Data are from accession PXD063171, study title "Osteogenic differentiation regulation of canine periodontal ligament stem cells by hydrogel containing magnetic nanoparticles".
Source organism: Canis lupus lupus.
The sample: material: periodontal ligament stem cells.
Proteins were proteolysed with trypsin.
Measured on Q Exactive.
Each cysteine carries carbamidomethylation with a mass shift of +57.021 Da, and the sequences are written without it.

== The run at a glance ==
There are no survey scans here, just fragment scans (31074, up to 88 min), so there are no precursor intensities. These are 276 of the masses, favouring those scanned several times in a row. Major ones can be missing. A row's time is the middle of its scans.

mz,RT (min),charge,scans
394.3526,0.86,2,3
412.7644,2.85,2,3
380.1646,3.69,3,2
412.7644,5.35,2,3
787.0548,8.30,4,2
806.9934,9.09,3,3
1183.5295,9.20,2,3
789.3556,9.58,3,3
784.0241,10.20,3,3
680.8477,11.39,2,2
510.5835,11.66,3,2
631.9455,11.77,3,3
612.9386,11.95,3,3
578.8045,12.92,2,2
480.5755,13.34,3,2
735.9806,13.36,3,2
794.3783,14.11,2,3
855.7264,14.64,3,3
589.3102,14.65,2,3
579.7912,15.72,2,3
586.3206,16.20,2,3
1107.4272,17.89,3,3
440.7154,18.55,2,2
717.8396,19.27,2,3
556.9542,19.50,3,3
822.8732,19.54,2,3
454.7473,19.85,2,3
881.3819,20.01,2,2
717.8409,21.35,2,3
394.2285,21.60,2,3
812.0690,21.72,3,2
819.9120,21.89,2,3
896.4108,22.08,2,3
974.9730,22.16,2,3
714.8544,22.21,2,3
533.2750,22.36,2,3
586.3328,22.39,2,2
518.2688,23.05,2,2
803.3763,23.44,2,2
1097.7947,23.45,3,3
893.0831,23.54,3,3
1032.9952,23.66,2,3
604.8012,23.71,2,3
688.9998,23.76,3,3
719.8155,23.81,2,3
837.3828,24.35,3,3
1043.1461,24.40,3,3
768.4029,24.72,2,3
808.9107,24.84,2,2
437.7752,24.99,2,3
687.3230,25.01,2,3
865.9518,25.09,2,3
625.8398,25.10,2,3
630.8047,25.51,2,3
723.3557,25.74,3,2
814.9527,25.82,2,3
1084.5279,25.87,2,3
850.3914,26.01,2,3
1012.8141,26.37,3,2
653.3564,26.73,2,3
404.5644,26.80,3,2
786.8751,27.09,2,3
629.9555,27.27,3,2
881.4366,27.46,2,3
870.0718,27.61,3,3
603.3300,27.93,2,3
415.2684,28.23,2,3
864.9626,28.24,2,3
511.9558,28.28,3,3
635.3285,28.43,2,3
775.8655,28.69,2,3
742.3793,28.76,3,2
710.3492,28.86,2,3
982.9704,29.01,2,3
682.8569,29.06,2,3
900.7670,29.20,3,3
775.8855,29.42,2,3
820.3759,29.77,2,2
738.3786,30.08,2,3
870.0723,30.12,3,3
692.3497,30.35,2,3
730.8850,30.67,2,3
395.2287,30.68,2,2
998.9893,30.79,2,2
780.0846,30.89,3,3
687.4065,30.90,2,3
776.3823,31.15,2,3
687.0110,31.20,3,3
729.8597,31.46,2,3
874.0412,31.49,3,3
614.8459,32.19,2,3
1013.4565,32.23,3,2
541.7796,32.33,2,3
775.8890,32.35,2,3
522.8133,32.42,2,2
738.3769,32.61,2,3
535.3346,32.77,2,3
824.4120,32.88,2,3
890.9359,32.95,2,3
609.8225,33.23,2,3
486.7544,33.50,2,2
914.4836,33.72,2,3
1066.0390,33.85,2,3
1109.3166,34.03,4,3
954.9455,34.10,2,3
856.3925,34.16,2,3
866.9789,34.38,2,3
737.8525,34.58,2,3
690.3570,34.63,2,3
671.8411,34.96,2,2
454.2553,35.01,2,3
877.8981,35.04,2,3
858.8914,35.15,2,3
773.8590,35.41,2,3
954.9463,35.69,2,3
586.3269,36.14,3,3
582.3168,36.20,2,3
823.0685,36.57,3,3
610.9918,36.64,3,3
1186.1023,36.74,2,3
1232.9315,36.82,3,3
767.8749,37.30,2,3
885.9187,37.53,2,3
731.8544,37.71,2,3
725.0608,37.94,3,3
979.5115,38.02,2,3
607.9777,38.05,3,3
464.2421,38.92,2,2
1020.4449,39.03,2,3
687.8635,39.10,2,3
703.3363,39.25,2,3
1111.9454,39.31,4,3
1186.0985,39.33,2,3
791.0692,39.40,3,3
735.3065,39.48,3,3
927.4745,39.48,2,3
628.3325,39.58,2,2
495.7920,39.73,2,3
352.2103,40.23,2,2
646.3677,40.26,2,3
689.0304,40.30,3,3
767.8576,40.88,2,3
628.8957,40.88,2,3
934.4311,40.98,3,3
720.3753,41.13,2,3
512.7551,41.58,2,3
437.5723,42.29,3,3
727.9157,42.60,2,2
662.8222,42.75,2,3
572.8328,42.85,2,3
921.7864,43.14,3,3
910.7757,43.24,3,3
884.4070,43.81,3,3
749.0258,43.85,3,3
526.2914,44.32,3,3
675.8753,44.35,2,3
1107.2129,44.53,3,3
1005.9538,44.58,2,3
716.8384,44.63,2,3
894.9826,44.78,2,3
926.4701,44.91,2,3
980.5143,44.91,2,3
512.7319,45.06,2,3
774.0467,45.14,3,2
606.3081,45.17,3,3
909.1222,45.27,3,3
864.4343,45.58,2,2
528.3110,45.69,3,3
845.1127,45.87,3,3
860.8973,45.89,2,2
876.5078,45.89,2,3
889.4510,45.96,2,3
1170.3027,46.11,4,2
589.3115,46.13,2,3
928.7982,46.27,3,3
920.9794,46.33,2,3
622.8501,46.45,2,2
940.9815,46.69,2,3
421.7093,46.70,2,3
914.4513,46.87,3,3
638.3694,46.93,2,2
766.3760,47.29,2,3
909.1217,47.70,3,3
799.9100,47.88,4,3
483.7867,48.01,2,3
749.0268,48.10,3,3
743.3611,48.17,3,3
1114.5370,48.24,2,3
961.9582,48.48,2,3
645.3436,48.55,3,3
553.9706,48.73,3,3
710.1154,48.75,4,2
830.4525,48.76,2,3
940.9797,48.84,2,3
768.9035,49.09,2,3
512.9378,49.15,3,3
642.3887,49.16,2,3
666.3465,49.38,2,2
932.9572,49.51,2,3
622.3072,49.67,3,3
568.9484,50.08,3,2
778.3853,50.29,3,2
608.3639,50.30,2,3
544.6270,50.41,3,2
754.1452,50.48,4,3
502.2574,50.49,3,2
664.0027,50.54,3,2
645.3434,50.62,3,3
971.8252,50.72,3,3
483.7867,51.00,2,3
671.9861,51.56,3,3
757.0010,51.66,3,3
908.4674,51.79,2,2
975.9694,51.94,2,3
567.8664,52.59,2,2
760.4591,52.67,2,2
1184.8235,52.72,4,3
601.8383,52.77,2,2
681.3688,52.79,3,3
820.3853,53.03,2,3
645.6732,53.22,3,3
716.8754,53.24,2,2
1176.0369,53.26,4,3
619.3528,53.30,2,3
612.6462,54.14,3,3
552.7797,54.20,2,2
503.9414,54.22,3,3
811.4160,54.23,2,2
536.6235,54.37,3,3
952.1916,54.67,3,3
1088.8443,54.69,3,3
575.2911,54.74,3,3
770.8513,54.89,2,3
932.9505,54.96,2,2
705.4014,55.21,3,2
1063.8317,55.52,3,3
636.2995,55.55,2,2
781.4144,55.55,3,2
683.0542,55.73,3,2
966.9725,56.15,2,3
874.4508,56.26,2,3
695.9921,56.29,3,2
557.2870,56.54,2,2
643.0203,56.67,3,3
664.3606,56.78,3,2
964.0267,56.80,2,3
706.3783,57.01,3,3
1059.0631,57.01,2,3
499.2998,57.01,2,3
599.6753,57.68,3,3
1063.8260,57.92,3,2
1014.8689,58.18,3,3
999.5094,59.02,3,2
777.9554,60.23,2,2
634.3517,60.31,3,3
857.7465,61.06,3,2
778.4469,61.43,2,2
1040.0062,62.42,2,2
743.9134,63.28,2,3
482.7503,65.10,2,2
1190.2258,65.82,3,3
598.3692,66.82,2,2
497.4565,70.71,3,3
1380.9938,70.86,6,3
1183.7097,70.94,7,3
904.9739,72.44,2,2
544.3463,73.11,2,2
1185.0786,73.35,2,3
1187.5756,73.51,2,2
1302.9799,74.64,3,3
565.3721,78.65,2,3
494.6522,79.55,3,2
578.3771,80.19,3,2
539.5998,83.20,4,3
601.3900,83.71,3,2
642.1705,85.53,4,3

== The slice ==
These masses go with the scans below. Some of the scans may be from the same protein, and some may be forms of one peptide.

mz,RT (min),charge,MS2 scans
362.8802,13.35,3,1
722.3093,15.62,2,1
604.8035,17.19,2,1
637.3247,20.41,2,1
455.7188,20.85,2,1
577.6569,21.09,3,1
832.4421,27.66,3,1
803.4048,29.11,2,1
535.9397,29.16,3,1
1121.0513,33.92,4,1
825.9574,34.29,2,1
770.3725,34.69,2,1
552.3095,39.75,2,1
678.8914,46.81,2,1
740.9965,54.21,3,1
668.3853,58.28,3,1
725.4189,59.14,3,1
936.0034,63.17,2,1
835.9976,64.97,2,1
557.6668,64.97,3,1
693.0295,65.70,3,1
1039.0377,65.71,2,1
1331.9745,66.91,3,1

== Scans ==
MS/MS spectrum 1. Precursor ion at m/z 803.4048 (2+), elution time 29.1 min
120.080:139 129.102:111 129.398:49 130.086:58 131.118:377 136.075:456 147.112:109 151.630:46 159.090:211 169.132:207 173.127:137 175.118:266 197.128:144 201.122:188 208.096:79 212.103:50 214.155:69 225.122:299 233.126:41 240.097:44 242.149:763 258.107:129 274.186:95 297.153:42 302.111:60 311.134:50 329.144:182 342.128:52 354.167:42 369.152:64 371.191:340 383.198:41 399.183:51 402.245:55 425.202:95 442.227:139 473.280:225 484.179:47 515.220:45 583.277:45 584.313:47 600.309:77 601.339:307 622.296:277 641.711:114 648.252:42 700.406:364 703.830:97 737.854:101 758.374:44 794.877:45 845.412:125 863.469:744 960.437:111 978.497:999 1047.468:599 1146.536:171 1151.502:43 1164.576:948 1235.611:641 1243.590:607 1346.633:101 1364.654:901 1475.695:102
Hits:
1. LQEAWDYVQAQVR | 99%
What each peak is:
* 136.075 = immonium Y
* 159.090 = immonium W
* 175.118 = y(1)
* 214.155 = a(2)
* 225.122 = b(2)-NH3
* 240.097 = int(QE-H2O)
* 242.149 = b(2)
* 258.107 = int(QE)
* 274.186 = y(2)
* 302.111 = int(WD)
* 311.134 = int(QEA-H2O)
* 329.144 = int(QEA)
* 354.167 = b(3)-NH3
* 371.191 = b(3)
* 402.245 = y(3)
* 425.202 = b(4)-NH3
* 442.227 = b(4)
* 473.280 = y(4)
* 515.220 = int(QEAW)
* 584.313 = y(5)-NH3
* 601.339 = y(5)
* 700.406 = y(6)
* 737.854 = y(12)-H2O++
* 863.469 = y(7)
* 978.497 = y(8)
* 1164.576 = y(9)
* 1235.611 = y(10)
* 1346.633 = y(11)-H2O
* 1364.654 = y(11)
* 1475.695 = y(12)-NH3

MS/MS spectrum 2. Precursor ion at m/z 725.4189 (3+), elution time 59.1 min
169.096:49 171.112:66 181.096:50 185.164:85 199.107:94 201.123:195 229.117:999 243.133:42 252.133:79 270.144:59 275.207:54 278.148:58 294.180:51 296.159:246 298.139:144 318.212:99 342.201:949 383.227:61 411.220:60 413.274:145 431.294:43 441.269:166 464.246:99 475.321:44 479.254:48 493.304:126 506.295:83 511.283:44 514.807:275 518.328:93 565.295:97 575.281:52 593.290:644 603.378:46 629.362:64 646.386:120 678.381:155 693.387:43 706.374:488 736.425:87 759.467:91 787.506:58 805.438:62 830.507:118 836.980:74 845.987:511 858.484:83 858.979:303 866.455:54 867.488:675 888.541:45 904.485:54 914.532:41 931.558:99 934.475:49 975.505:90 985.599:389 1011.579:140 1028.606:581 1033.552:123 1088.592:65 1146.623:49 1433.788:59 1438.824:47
Hits:
1. VELVPPTPAEIPTAIQSLK[Carbamyl]K | 90%
What each peak is:
* 169.096 = int(PA)
* 171.112 = int(PT-CO)
* 181.096 = int(PT-H2O)
* 199.107 = int(PT)
* 201.123 = a(2)
* 229.117 = b(2)
* 243.133 = int(EL)
* 252.133 = int(TPA-H2O)
* 270.144 = int(TPA)
* 278.148 = int(PPT-H2O)
* 294.180 = int(VPP)
* 296.159 = int(PPT)
* 298.139 = int(PAE)
* 318.212 = y(2)
* 342.201 = b(3)
* 383.227 = int(IPTA)
* 411.220 = int(PAEI)
* 413.274 = a(4)
* 431.294 = y(3)
* 441.269 = b(4)
* 464.246 = int(PPTPA)
* 506.295 = y(9)-NH3++
* 511.283 = int(PTAIQ)
* 514.807 = y(9)++
* 518.328 = y(4)
* 593.290 = int(PPTPAE)
* 629.362 = y(5)-NH3
* 646.386 = y(5)
* 736.425 = b(7)
* 759.467 = y(6)
* 830.507 = y(7)
* 858.484 = y(16)-H2O++
* 858.979 = y(16)-NH3++
* 867.488 = y(16)++
* 914.532 = y(8)-NH3
* 931.558 = y(8)
* 1011.579 = y(9)-NH3
* 1028.606 = y(9)
* 1033.552 = b(10)
* 1438.824 = y(13)

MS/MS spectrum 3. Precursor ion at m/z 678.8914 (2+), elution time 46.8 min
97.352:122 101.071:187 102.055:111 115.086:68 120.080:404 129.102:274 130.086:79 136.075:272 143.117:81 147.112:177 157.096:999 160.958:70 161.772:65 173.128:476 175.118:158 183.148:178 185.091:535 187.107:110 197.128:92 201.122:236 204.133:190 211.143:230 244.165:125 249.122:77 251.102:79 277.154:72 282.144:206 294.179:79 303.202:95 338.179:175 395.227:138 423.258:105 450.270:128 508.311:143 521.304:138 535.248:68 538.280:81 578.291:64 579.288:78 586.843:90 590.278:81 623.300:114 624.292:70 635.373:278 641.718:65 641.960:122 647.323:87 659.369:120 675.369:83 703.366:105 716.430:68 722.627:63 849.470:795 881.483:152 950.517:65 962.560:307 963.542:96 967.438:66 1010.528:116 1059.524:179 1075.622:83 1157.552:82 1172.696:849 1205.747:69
Hits:
1. SPPILPTLDYLK | 99%
What each peak is:
* 129.102 = y(1)-H2O
* 130.086 = y(1)-NH3
* 136.075 = immonium Y
* 147.112 = y(1)
* 157.096 = a(2)
* 183.148 = int(PI-CO)
* 185.091 = b(2)
* 211.143 = int(PI)
* 277.154 = int(YL)
* 282.144 = b(3)
* 395.227 = b(4)
* 423.258 = y(3)
* 508.311 = b(5)
* 538.280 = y(4)
* 586.843 = y(10)++
* 590.278 = int(PTLDY)
* 635.373 = y(11)++
* 703.366 = int(PTLDYL)
* 849.470 = y(7)
* 1172.696 = y(10)

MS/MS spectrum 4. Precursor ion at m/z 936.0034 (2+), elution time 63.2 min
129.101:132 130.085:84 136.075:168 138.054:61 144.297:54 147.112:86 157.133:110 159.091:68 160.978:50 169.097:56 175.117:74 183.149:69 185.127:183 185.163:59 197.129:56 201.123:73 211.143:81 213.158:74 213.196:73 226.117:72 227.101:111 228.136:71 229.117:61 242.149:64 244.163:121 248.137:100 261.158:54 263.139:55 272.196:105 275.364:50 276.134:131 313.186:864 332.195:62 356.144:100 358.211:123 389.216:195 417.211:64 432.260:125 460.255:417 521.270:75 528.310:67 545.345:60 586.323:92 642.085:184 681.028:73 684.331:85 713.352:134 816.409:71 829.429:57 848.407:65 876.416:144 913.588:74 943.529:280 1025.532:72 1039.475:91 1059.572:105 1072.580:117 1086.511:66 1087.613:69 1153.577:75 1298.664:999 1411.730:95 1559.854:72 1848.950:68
Hits:
1. AIQFLPEEPFLYYLK | 99%
What each peak is:
* 129.101 = y(1)-H2O
* 130.085 = y(1)-NH3
* 136.075 = immonium Y
* 147.112 = y(1)
* 157.133 = a(2)
* 183.149 = int(LP-CO)
* 185.127 = b(2)
* 211.143 = int(LP)
* 227.101 = int(PE)
* 242.149 = int(IQ)
* 248.137 = int(QF-CO)
* 261.158 = int(FL)
* 276.134 = int(QF)
* 313.186 = b(3)
* 356.144 = int(PEE)
* 358.211 = int(FLP)
* 389.216 = int(IQF)
* 432.260 = a(4)
* 460.255 = b(4)
* 586.323 = y(4)
* 713.352 = int(PEEPFL)
* 943.529 = y(7)
* 1025.532 = b(9)
* 1072.580 = y(8)
* 1298.664 = y(10)

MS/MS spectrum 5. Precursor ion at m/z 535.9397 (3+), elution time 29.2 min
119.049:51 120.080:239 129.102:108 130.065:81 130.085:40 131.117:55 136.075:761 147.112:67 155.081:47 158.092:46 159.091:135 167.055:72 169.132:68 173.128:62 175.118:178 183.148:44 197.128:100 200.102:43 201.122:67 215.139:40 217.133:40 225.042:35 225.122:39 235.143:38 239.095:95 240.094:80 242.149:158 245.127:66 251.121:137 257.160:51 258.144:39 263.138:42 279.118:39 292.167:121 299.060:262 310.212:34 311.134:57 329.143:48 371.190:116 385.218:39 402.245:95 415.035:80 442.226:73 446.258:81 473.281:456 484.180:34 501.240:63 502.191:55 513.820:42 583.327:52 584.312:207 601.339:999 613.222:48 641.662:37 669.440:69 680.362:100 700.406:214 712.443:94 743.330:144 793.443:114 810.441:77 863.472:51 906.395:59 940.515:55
Same neutral mass as scan 1, at another charge and at about the same time. The peaks in common include scan 1's b(3), b(4), y(1), y(3), y(4), y(5), y(6) and y(7).
Hits:
1. LQEAWDYVQAQVR | 99%
What each peak is:
* 136.075 = immonium Y
* 158.092 = y(1)-NH3
* 159.091 = immonium W
* 175.118 = y(1)
* 200.102 = int(QA)
* 225.122 = b(2)-NH3
* 235.143 = int(YV-CO)
* 242.149 = b(2)
* 257.160 = y(2)-NH3
* 263.138 = int(YV)
* 311.134 = int(QEA-H2O)
* 329.143 = int(QEA)
* 371.190 = b(3)
* 385.218 = y(3)-NH3
* 402.245 = y(3)
* 442.226 = b(4)
* 473.281 = y(4)
* 502.191 = int(EAWD)
* 584.312 = y(5)-NH3
* 601.339 = y(5)
* 700.406 = y(6)
* 743.330 = b(6)
* 863.472 = y(7)
* 906.395 = b(7)

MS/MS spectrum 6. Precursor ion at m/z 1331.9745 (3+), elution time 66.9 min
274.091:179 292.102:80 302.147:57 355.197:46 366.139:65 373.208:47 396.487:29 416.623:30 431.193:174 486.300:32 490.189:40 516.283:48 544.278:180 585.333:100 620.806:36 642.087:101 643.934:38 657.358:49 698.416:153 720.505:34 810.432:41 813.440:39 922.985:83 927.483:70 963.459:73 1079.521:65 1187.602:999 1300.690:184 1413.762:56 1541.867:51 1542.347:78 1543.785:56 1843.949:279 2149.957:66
Hits:
1. TLSAISSSTDPSSYDGFGPFMPGFEIIPYNDLPALER selected as M+2 | 90%
What each peak is:
* 302.147 = int(FGP)
* 355.197 = b(4)-H2O
* 373.208 = b(4)
* 431.193 = int(PGFE)
* 490.189 = int(PYND)
* 544.278 = int(PGFEI)
* 585.333 = y(5)
* 657.358 = int(PGFEII)
* 698.416 = y(6)
* 813.440 = y(7)
* 927.483 = y(8)
* 963.459 = b(10)
* 1187.602 = y(10)
* 1300.690 = y(11)
* 1413.762 = y(12)
* 1843.949 = y(16)

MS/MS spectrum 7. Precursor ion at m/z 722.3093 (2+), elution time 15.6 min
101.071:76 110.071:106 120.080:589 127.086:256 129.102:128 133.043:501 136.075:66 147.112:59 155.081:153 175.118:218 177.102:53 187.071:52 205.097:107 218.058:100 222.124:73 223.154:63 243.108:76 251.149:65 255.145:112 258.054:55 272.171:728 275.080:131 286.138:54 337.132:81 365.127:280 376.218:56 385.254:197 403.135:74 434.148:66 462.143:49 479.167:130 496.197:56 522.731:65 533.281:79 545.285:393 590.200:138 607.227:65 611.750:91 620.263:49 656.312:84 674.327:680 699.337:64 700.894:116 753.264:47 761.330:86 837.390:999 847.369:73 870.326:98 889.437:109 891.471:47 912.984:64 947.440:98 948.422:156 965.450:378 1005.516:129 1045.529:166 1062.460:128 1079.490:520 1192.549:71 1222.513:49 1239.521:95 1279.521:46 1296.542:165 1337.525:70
Hits:
1. FGCNQYECLPR | 99%
What each peak is:
* 101.071 = immonium Q
* 120.080 = immonium F
* 133.043 = immonium C(cam)
* 136.075 = immonium Y
* 175.118 = y(1)
* 177.102 = a(2)
* 205.097 = b(2)
* 218.058 = int(GC)
* 243.108 = int(NQ)
* 255.145 = y(2)-NH3
* 272.171 = y(2)
* 275.080 = int(CN)
* 337.132 = a(3)
* 365.127 = b(3)
* 385.254 = y(3)
* 403.135 = int(CNQ)
* 462.143 = b(4)-NH3
* 479.167 = b(4)
* 545.285 = y(4)
* 590.200 = b(5)-NH3
* 607.227 = b(5)
* 611.750 = y(9)-NH3++
* 620.263 = y(9)++
* 656.312 = y(5)-H2O
* 674.327 = y(5)
* 753.264 = b(6)-NH3
* 837.390 = y(6)
* 947.440 = y(7)-H2O
* 948.422 = y(7)-NH3
* 965.450 = y(7)
* 1062.460 = y(8)-NH3
* 1079.490 = y(8)
* 1239.521 = y(9)
* 1279.521 = y(10)-NH3
* 1296.542 = y(10)

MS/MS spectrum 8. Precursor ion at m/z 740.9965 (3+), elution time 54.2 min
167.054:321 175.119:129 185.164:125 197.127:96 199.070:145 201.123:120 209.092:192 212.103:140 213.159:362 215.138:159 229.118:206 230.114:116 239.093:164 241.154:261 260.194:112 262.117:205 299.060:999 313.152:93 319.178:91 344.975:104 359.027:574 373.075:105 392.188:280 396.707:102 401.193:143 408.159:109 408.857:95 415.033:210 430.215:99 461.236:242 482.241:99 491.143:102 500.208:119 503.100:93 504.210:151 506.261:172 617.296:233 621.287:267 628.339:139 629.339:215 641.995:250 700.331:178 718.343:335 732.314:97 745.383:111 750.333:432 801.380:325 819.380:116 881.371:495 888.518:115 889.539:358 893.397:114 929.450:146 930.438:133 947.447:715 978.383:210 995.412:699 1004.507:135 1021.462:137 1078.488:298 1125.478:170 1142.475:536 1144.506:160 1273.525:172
Hits:
1. KMEDLTTQMFNMEDDMLK selected as M+1 | 99%
What each peak is:
* 197.127 = int(LT-H2O)
* 201.123 = int(DL-CO)
* 212.103 = int(TQ-H2O)
* 215.138 = int(LT)
* 229.118 = int(DL)
* 230.114 = int(TQ)
* 260.194 = y(2)
* 262.117 = int(FN)
* 401.193 = b(7)-H2O++
* 491.143 = int(MEDD)
* 504.210 = b(4)
* 506.261 = y(4)
* 617.296 = b(5)
* 621.287 = y(5)
* 700.331 = b(6)-H2O
* 718.343 = b(6)
* 732.314 = y(6)-H2O
* 750.333 = y(6)
* 801.380 = b(7)-H2O
* 819.380 = b(7)
* 881.371 = y(7)
* 947.447 = b(8)
* 978.383 = y(8)-NH3
* 995.412 = y(8)
* 1078.488 = b(9)
* 1142.475 = y(9)
* 1273.525 = y(10)

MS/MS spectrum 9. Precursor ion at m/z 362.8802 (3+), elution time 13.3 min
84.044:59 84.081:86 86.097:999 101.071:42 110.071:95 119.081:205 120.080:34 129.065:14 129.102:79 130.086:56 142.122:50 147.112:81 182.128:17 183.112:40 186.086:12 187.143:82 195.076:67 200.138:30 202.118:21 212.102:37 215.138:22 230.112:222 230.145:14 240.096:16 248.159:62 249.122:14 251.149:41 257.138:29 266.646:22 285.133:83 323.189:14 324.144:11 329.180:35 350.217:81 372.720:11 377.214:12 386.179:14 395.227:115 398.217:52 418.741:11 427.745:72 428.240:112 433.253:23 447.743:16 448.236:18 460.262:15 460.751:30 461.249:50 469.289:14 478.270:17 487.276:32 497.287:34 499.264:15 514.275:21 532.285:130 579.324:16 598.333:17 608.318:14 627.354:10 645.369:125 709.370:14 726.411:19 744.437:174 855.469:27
Hits:
1. ITQVIHFTK | 99%
What each peak is:
* 84.044 = immonium Q-NH3
* 84.081 = immonium K-NH3
* 86.097 = immonium L/I
* 101.071 = immonium Q
* 110.071 = immonium H
* 120.080 = immonium F
* 129.102 = y(1)-H2O
* 130.086 = y(1)-NH3
* 147.112 = y(1)
* 187.143 = a(2)
* 202.118 = int(TQ-CO)
* 212.102 = int(TQ-H2O)
* 215.138 = b(2)
* 230.112 = int(TQ)
* 248.159 = y(2)
* 249.122 = int(FT)
* 251.149 = int(IH)
* 257.138 = int(HF-CO)
* 266.646 = y(4)++
* 285.133 = int(HF)
* 323.189 = y(5)++
* 329.180 = int(TQV)
* 350.217 = int(VIH)
* 372.720 = y(6)++
* 377.214 = y(3)-H2O
* 386.179 = int(HFT)
* 395.227 = y(3)
* 398.217 = int(IHF)
* 427.745 = y(7)-H2O++
* 428.240 = y(7)-NH3++
* 478.270 = y(8)-H2O++
* 487.276 = y(8)++
* 497.287 = int(VIHF)
* 499.264 = int(IHFT)
* 514.275 = y(4)-H2O
* 532.285 = y(4)
* 627.354 = y(5)-H2O
* 645.369 = y(5)
* 744.437 = y(6)
* 855.469 = y(7)-NH3

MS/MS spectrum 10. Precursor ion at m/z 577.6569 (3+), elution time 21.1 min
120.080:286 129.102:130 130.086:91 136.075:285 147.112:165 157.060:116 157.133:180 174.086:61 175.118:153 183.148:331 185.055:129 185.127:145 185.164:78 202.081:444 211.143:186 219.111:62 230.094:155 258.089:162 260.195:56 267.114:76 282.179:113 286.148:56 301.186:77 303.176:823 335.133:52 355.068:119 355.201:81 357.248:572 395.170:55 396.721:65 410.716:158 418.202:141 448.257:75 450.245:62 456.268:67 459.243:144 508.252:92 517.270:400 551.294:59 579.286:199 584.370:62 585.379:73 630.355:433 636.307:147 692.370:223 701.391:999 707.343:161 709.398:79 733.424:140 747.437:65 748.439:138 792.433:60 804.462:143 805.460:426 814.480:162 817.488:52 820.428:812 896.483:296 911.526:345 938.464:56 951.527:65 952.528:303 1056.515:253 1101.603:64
Hits: not identified

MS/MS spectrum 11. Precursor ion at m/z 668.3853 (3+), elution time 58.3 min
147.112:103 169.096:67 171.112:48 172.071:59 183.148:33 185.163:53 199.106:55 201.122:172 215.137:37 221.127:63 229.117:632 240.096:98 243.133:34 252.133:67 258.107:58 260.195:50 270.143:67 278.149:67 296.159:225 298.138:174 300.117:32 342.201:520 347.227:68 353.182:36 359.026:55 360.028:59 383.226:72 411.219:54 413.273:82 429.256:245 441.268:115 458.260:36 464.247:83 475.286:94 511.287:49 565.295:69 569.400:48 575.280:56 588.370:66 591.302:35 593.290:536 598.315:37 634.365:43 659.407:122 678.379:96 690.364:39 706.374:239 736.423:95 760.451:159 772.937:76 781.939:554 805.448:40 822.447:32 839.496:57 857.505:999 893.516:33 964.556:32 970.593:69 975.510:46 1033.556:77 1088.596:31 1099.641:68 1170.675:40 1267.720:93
Relative to scan 2, the neutral mass is about 171.10 Da lighter. The peaks in common include scan 2's b(2), b(3), b(4), b(7) and b(10). Moved by the same mass: that scan's y(2) to 147.112 (y(1) here), y(3) to 260.195 (y(2) here), y(4) to 347.227 (y(3) here), y(5) to 475.286 (y(4) here), y(6) to 588.370 (y(5) here).
Hits:
1. VELVPPTPAEIPTAIQSLK | 99%
What each peak is:
* 147.112 = y(1)
* 169.096 = int(PA)
* 171.112 = int(PT-CO)
* 199.106 = int(PT)
* 201.122 = a(2)
* 215.137 = int(EL-CO)
* 229.117 = b(2)
* 243.133 = int(EL)
* 252.133 = int(TPA-H2O)
* 260.195 = y(2)
* 270.143 = int(TPA)
* 278.149 = int(PPT-H2O)
* 296.159 = int(PPT)
* 298.138 = int(PAE)
* 342.201 = b(3)
* 347.227 = y(3)
* 383.226 = int(IPTA)
* 411.219 = int(PAEI)
* 413.273 = a(4)
* 429.256 = y(8)++
* 441.268 = b(4)
* 458.260 = y(4)-NH3
* 464.247 = int(PPTPA)
* 475.286 = y(4)
* 511.287 = int(PTAIQ)
* 588.370 = y(5)
* 593.290 = int(PPTPAE)
* 598.315 = int(PTAIQS)
* 634.365 = y(12)++
* 659.407 = y(6)
* 736.423 = b(7)
* 760.451 = y(7)
* 772.937 = y(15)-H2O++
* 781.939 = y(15)++
* 839.496 = y(8)-H2O
* 857.505 = y(8)
* 970.593 = y(9)
* 1033.556 = b(10)
* 1099.641 = y(10)
* 1170.675 = y(11)
* 1267.720 = y(12)

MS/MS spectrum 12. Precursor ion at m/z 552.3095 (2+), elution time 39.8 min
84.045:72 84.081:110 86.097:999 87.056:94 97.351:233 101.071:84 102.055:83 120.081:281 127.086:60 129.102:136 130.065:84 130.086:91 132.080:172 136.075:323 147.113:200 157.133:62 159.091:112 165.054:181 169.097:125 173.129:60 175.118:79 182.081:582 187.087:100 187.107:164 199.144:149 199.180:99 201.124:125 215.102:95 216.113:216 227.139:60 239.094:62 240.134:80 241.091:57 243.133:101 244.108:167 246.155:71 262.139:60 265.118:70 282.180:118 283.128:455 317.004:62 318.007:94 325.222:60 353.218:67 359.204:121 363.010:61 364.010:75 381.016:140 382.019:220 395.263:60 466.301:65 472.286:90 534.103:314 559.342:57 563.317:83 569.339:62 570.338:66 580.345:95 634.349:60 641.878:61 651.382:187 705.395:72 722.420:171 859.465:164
Hits:
1. APALLNAAVTY | 99%
What each peak is:
* 86.097 = immonium L/I
* 87.056 = immonium N
* 136.075 = immonium Y
* 169.097 = b(2)
* 182.081 = y(1)
* 240.134 = b(3)
* 265.118 = y(2)-H2O
* 282.180 = int(PAL)
* 283.128 = y(2)
* 325.222 = a(4)
* 353.218 = b(4)
* 395.263 = int(PALL)
* 466.301 = b(5)
* 563.317 = b(6)-NH3
* 580.345 = b(6)
* 634.349 = b(7)-NH3
* 651.382 = b(7)
* 705.395 = b(8)-NH3
* 722.420 = b(8)

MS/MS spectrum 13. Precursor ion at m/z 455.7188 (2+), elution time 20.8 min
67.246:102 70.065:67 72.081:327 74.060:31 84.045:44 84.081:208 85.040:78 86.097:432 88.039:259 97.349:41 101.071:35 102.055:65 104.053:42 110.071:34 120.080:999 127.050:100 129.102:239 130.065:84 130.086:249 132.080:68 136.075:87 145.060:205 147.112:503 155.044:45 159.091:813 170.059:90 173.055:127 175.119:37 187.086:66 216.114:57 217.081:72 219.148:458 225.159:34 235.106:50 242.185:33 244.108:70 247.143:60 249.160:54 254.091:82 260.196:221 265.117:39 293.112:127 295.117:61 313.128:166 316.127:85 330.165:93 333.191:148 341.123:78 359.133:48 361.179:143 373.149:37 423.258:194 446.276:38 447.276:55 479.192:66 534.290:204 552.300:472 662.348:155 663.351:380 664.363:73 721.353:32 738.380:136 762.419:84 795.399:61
Hits:
1. DGWEYLK | 99%
What each peak is:
* 84.045 = immonium E-H2O
* 84.081 = immonium K-NH3
* 86.097 = immonium L/I
* 88.039 = a(1)
* 102.055 = immonium E
* 129.102 = y(1)-H2O
* 130.086 = y(1)-NH3
* 136.075 = immonium Y
* 145.060 = a(2)
* 147.112 = y(1)
* 155.044 = b(2)-H2O
* 159.091 = immonium W
* 173.055 = b(2)
* 216.114 = int(GW-CO)
* 242.185 = y(2)-H2O
* 244.108 = int(GW)
* 260.196 = y(2)
* 265.117 = int(EY-CO)
* 293.112 = int(EY)
* 316.127 = int(WE)
* 341.123 = b(3)-H2O
* 359.133 = b(3)
* 361.179 = y(5)-NH3++
* 373.149 = int(GWE)
* 423.258 = y(3)
* 479.192 = int(WEY)
* 534.290 = y(4)-H2O
* 552.300 = y(4)
* 721.353 = y(5)-NH3
* 738.380 = y(5)
* 795.399 = y(6)

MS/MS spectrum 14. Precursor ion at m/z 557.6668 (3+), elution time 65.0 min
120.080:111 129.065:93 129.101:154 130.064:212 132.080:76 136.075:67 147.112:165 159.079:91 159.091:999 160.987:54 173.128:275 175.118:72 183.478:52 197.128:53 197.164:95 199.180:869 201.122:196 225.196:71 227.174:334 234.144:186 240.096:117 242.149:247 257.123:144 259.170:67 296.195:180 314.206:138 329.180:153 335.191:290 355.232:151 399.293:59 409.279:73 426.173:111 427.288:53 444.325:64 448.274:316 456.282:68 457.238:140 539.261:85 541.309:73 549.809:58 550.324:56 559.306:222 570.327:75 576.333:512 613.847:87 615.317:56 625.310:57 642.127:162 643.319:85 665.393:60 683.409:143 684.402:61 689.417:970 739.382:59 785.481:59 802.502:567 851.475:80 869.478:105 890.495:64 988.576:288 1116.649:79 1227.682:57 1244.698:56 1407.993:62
Hits:
1. LISIQQWLIQLTSK | 99%
What each peak is:
* 129.101 = y(1)-H2O
* 147.112 = y(1)
* 159.091 = immonium W
* 173.128 = int(IS-CO)
* 199.180 = a(2)
* 201.122 = int(IS)
* 227.174 = b(2)
* 234.144 = y(2)
* 242.149 = int(IQ)
* 257.123 = int(QQ)
* 296.195 = b(3)-H2O
* 314.206 = b(3)
* 329.180 = int(SIQ)
* 335.191 = y(3)
* 355.232 = int(LIQ)
* 399.293 = a(4)
* 409.279 = b(4)-H2O
* 427.288 = b(4)
* 448.274 = y(4)
* 456.282 = int(IQLT)
* 457.238 = int(SIQQ)
* 541.309 = int(QWLI)
* 549.809 = y(9)-H2O++
* 559.306 = y(5)-NH3
* 576.333 = y(5)
* 613.847 = y(10)-H2O++
* 665.393 = b(6)-H2O
* 683.409 = b(6)
* 689.417 = y(6)
* 785.481 = y(7)-NH3
* 802.502 = y(7)
* 851.475 = b(7)-H2O
* 869.478 = b(7)
* 988.576 = y(8)
* 1116.649 = y(9)
* 1227.682 = y(10)-NH3
* 1244.698 = y(10)

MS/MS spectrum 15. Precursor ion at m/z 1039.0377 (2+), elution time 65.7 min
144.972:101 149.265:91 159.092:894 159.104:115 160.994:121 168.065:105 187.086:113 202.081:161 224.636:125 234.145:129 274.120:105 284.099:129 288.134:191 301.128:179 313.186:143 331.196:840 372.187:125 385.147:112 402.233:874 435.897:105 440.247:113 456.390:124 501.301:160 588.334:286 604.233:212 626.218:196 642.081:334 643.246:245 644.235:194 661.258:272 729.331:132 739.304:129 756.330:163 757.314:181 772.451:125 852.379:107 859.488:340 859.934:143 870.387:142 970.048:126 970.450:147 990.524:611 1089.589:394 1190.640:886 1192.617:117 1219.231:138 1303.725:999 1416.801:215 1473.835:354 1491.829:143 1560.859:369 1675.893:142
Hits:
1. DTWNSGILTVMSALSVAPSK | 99%
What each peak is:
* 159.092 = immonium W
* 202.081 = int(NS)
* 234.145 = y(2)
* 288.134 = int(TW)
* 301.128 = int(WN)
* 313.186 = y(3)-H2O
* 331.196 = y(3)
* 372.187 = int(NSGI)
* 385.147 = b(3)-H2O
* 402.233 = y(4)
* 501.301 = y(5)
* 588.334 = y(6)
* 604.233 = b(5)
* 643.246 = b(6)-H2O
* 644.235 = b(6)-NH3
* 661.258 = b(6)
* 756.330 = b(7)-H2O
* 757.314 = b(7)-NH3
* 772.451 = y(8)
* 859.488 = y(9)
* 870.387 = b(8)-NH3
* 970.450 = b(9)-H2O
* 990.524 = y(10)
* 1089.589 = y(11)
* 1190.640 = y(12)
* 1303.725 = y(13)
* 1416.801 = y(14)
* 1473.835 = y(15)
* 1560.859 = y(16)

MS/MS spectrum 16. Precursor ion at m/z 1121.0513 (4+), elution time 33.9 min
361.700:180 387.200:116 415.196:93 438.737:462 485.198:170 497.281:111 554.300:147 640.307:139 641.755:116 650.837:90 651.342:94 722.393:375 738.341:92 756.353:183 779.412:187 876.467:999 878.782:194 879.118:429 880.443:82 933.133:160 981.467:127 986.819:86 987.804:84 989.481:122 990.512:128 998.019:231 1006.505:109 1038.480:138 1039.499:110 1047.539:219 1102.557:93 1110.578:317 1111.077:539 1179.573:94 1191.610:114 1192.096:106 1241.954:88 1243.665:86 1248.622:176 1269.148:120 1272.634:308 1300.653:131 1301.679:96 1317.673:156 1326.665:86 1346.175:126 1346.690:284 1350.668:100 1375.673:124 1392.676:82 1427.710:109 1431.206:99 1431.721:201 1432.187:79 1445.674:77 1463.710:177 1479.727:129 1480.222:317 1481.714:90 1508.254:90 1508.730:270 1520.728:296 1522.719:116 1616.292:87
Hits: no reliable match

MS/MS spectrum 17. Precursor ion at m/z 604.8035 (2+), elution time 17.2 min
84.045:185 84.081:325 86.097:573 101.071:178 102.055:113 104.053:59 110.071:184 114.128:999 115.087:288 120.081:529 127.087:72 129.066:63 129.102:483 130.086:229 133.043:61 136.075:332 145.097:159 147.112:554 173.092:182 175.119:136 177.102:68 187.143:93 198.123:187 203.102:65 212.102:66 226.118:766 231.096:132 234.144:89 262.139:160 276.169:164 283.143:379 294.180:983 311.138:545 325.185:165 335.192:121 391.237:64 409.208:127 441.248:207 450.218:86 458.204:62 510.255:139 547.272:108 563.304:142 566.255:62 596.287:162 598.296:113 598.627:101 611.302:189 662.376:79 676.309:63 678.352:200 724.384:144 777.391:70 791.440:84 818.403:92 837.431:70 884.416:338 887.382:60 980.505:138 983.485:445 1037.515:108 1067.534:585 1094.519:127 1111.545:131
Hits:
1. PQVCLTTFDK | 99%
What each peak is:
* 84.045 = immonium Q-NH3
* 84.081 = immonium K-NH3
* 86.097 = immonium L/I
* 101.071 = immonium Q
* 120.081 = immonium F
* 129.102 = y(1)-H2O
* 130.086 = y(1)-NH3
* 133.043 = immonium C(cam)
* 147.112 = y(1)
* 198.123 = a(2)
* 226.118 = b(2)
* 262.139 = y(2)
* 325.185 = b(3)
* 409.208 = y(3)
* 510.255 = y(4)
* 547.272 = y(9)-H2O++
* 596.287 = p-NH3++
* 598.296 = b(5)
* 611.302 = y(5)
* 724.384 = y(6)
* 884.416 = y(7)
* 983.485 = y(8)
* 1094.519 = y(9)-NH3
* 1111.545 = y(9)

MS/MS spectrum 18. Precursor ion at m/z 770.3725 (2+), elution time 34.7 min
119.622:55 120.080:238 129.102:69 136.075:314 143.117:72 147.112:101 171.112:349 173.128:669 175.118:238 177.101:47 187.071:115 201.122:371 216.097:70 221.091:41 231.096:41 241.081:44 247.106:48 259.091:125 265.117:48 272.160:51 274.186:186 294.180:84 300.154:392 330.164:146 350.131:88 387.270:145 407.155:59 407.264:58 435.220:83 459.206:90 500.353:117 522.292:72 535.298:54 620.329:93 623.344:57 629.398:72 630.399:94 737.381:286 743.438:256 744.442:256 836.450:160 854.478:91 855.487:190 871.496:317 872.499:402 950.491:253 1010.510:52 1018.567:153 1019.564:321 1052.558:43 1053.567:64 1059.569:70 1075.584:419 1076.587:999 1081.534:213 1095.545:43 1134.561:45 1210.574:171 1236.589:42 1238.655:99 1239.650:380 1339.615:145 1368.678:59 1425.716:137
Hits:
1. SLEEMNVNTDLFK | 99%
What each peak is:
* 120.080 = immonium F
* 129.102 = y(1)-H2O
* 147.112 = y(1)
* 173.128 = a(2)
* 201.122 = b(2)
* 294.180 = y(2)
* 330.164 = b(3)
* 407.264 = y(3)
* 459.206 = b(4)
* 522.292 = y(4)
* 623.344 = y(5)
* 737.381 = y(6)
* 836.450 = y(7)
* 950.491 = y(8)
* 1081.534 = y(9)
* 1210.574 = y(10)
* 1339.615 = y(11)

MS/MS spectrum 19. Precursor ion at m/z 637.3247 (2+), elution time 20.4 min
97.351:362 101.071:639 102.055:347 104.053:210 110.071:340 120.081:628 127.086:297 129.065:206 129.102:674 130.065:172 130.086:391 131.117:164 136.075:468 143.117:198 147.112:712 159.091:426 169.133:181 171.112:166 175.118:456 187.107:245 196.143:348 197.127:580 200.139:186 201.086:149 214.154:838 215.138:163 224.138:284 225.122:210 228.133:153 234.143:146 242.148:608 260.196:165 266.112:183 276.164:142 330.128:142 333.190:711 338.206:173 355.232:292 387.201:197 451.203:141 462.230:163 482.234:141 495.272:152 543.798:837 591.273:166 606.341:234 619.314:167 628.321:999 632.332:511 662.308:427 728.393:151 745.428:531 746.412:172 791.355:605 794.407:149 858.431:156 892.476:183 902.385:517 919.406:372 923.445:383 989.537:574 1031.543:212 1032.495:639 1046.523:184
Hits:
1. QLLQEAEEWK | 99%
What each peak is:
* 101.071 = a(1)
* 102.055 = immonium E
* 129.102 = y(1)-H2O
* 130.086 = y(1)-NH3
* 147.112 = y(1)
* 159.091 = immonium W
* 201.086 = int(EA)
* 214.154 = a(2)
* 224.138 = b(2)-H2O
* 225.122 = b(2)-NH3
* 242.148 = b(2)
* 330.128 = int(EAE)
* 333.190 = y(2)
* 338.206 = b(3)-NH3
* 355.232 = b(3)
* 451.203 = y(7)-H2O++
* 462.230 = y(3)
* 591.273 = y(4)
* 628.321 = p-H2O++
* 662.308 = y(5)
* 791.355 = y(6)
* 794.407 = b(7)-H2O
* 902.385 = y(7)-NH3
* 919.406 = y(7)
* 923.445 = b(8)-H2O
* 1032.495 = y(8)

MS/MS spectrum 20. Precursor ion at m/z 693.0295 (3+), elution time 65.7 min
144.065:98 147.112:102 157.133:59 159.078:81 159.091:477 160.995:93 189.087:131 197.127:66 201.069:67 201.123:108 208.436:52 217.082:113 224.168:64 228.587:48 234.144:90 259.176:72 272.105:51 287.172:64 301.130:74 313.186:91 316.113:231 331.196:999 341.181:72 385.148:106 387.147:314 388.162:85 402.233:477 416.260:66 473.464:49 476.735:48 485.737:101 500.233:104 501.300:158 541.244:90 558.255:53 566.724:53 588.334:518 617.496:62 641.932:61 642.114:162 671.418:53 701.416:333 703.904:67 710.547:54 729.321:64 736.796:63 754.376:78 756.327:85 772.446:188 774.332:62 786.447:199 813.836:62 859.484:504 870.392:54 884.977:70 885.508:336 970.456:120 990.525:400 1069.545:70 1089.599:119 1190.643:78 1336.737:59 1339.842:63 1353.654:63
The same neutral mass as scan 15, at another charge and at about the same time. Recurring here: that scan's y(4), y(5), y(6), y(8), y(9), y(10), y(11) and y(12).
Hits:
1. DTWNSGILTVMSALSVAPSK | 99%
What each peak is:
* 147.112 = y(1)
* 159.091 = immonium W
* 189.087 = a(2)
* 201.123 = int(TV)
* 217.082 = b(2)
* 234.144 = y(2)
* 301.130 = int(WN)
* 313.186 = y(3)-H2O
* 331.196 = y(3)
* 385.148 = b(3)-H2O
* 388.162 = int(WNS)
* 402.233 = y(4)
* 501.300 = y(5)
* 588.334 = y(6)
* 701.416 = y(7)
* 756.327 = b(7)-H2O
* 772.446 = y(8)
* 774.332 = b(7)
* 859.484 = y(9)
* 870.392 = b(8)-NH3
* 970.456 = b(9)-H2O
* 990.525 = y(10)
* 1089.599 = y(11)
* 1190.643 = y(12)

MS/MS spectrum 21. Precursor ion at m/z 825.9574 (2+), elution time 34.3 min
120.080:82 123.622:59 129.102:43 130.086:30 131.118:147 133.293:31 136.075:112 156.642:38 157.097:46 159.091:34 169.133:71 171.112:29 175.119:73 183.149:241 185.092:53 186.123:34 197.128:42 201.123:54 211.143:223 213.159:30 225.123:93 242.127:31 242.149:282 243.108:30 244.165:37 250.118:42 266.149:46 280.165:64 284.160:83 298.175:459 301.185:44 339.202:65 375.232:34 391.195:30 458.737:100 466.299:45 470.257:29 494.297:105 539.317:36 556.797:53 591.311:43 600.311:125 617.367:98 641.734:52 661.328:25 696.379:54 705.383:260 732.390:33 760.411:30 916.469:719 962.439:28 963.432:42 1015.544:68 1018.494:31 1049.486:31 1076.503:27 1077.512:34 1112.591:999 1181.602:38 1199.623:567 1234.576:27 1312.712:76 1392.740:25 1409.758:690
Hits:
1. LQPLSPVPSDLEISR | 99%
What each peak is:
* 157.097 = int(SP-CO)
* 169.133 = int(PV-CO)
* 175.119 = y(1)
* 183.149 = int(PL-CO)
* 185.092 = int(SP)
* 197.128 = int(PV)
* 201.123 = int(LS)
* 211.143 = int(PL)
* 225.123 = b(2)-NH3
* 242.149 = b(2)
* 266.149 = int(SPV-H2O)
* 280.165 = int(PLS-H2O)
* 284.160 = int(SPV)
* 298.175 = int(PLS)
* 339.202 = b(3)
* 375.232 = y(3)
* 458.737 = y(8)++
* 494.297 = int(PLSPV)
* 539.317 = b(5)
* 556.797 = y(10)++
* 591.311 = y(11)-H2O++
* 600.311 = y(11)++
* 617.367 = y(5)
* 696.379 = y(13)-H2O++
* 705.383 = y(13)++
* 732.390 = y(6)
* 760.411 = y(14)-H2O++
* 916.469 = y(8)
* 1015.544 = y(9)
* 1112.591 = y(10)
* 1181.602 = y(11)-H2O
* 1199.623 = y(11)
* 1312.712 = y(12)
* 1392.740 = y(13)-NH3
* 1409.758 = y(13)

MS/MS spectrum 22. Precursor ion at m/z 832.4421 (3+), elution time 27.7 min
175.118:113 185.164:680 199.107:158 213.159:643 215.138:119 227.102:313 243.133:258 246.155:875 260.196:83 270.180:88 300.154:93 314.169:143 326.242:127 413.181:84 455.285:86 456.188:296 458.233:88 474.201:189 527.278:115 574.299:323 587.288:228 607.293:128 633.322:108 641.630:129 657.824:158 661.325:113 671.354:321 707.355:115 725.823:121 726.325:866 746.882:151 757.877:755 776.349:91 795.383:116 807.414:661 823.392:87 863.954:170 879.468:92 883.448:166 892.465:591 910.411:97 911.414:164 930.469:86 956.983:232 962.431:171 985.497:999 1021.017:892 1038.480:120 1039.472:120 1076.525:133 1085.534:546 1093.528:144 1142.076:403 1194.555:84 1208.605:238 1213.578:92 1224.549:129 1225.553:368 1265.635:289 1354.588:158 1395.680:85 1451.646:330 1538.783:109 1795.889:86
Hits:
1. VLLEAGEGLVTVTPTTGADGRPDAR | 99%
What each peak is:
* 175.118 = y(1)
* 185.164 = a(2)
* 199.107 = int(TP)
* 213.159 = b(2)
* 215.138 = int(LE-CO)
* 243.133 = int(LE)
* 246.155 = y(2)
* 300.154 = int(EGL)
* 314.169 = int(LEA)
* 326.242 = b(3)
* 455.285 = b(4)
* 458.233 = y(4)
* 607.293 = y(12)++
* 657.824 = y(13)++
* 671.354 = y(6)
* 707.355 = y(14)++
* 757.877 = y(15)++
* 807.414 = y(16)++
* 863.954 = y(17)++
* 892.465 = y(18)++
* 956.983 = y(19)++
* 985.497 = y(20)++
* 1021.017 = y(21)++
* 1076.525 = y(22)-H2O++
* 1085.534 = y(22)++
* 1142.076 = y(23)++
* 1213.578 = y(12)
* 1395.680 = y(14)-H2O
Probable second peptide in the scan: VGLEGPDIDLQGPEPK (2+), giving b(3) 270.180, y(5) 527.278, y(8) 883.448, y(11) 1208.605, y(12) 1265.635

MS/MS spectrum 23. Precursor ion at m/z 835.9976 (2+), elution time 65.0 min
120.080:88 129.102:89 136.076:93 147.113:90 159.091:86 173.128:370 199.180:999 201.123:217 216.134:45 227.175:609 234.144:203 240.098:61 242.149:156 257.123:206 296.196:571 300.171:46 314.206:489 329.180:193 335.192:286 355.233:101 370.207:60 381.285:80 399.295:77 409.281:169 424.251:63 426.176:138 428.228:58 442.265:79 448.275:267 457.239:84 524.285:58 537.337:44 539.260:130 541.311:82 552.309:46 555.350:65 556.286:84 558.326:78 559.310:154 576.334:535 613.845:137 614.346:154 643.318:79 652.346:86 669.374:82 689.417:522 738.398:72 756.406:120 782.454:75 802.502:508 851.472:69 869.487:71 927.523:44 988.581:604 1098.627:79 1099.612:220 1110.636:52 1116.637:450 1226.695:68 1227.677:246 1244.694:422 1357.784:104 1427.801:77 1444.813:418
The same neutral mass as scan 14, in a different charge state and at about the same time. Shared peaks include that scan's y(3), y(4), y(5), y(6), y(7), y(8), y(9) and y(10).
Hits:
1. LISIQQWLIQLTSK | 99%
What each peak is:
* 129.102 = y(1)-H2O
* 147.113 = y(1)
* 159.091 = immonium W
* 173.128 = int(IS-CO)
* 199.180 = a(2)
* 201.123 = int(IS)
* 216.134 = y(2)-H2O
* 227.175 = b(2)
* 234.144 = y(2)
* 242.149 = int(IQ)
* 257.123 = int(QQ)
* 296.196 = b(3)-H2O
* 300.171 = int(WL)
* 314.206 = b(3)
* 329.180 = int(SIQ)
* 335.192 = y(3)
* 355.233 = int(LIQ)
* 370.207 = int(IQQ)
* 409.281 = b(4)-H2O
* 428.228 = int(QWL)
* 442.265 = int(ISIQ)
* 448.275 = y(4)
* 457.239 = int(SIQQ)
* 537.337 = b(5)-H2O
* 541.311 = int(QWLI)
* 555.350 = b(5)
* 556.286 = int(IQQW)
* 558.326 = y(5)-H2O
* 559.310 = y(5)-NH3
* 576.334 = y(5)
* 613.845 = y(10)-H2O++
* 614.346 = y(10)-H2O++ isotope
* 689.417 = y(6)
* 802.502 = y(7)
* 851.472 = b(7)-H2O
* 869.487 = b(7)
* 988.581 = y(8)
* 1098.627 = y(9)-H2O
* 1099.612 = y(9)-NH3
* 1116.637 = y(9)
* 1226.695 = y(10)-H2O
* 1227.677 = y(10)-NH3
* 1244.694 = y(10)
* 1357.784 = y(11)
* 1444.813 = y(12)

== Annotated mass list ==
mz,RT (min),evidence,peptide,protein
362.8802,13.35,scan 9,ITQVIHFTK,C4a anaphylatoxin (A0A8P0PB17)
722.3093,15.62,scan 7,FGCNQYECLPR,RECK
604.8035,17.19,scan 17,PQVCLTTFDK,RECK
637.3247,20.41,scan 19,QLLQEAEEWK,MIA2
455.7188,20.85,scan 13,DGWEYLK,MICOS13
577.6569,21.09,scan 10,unlabelled,-
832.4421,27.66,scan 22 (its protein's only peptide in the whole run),VLLEAGEGLVTVTPTTGADGRPDAR,DPP3 (rests on one peptide)
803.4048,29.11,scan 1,LQEAWDYVQAQVR,CD82
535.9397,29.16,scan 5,LQEAWDYVQAQVR,CD82
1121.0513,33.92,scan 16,unlabelled,-
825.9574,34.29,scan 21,LQPLSPVPSDLEISR,MTHFD1L
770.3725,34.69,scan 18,SLEEMNVNTDLFK,IKBIP
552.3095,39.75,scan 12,APALLNAAVTY,ATP5MG
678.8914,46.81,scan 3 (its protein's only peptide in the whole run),SPPILPTLDYLK,MTPAP (rests on one peptide)
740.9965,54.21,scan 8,KMEDLTTQMFNMEDDMLK selected as M+1,IKBIP
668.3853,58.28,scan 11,VELVPPTPAEIPTAIQSLK,ATP5MG
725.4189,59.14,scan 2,VELVPPTPAEIPTAIQSLK[Carbamyl]K,ATP5MG
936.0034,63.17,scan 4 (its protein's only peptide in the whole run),AIQFLPEEPFLYYLK,RMDN2 (rests on one peptide)
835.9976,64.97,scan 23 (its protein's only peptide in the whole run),LISIQQWLIQLTSK,MT-ATP6 (rests on one peptide)
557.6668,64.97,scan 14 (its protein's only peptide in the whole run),LISIQQWLIQLTSK,MT-ATP6 (rests on one peptide)
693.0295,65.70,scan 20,DTWNSGILTVMSALSVAPSK,MICOS13
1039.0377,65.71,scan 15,DTWNSGILTVMSALSVAPSK,MICOS13
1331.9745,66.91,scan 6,TLSAISSSTDPSSYDGFGPFMPGFEIIPYNDLPALER selected as M+2,OAT

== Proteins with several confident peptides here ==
- Scans 2, 11 and 12: 3 peptides of ATP synthase F(0) complex subunit g, mitochondrial (ATP5MG, A0A8I3MMN7). These scans cover residues 12-22 and 36-55 of its 103 residues.
- Scans 7 and 17: 2 peptides of Reversion-inducing cysteine-rich protein with Kazal motifs (RECK, A0A8C0MJN5). These scans cover residues 692-712 of its 997 residues.
- Scans 8 and 18: 2 peptides of IKBKB interacting protein (IKBIP, A0A8C0QDP1). These scans cover residues 160-172 and 294-311 of its 383 residues.
- Scans 13, 15 and 20: 2 peptides of MICOS complex subunit MIC13 (MICOS13, A0A8C0P833). These scans cover residues 100-119 and 126-132 of its 136 residues.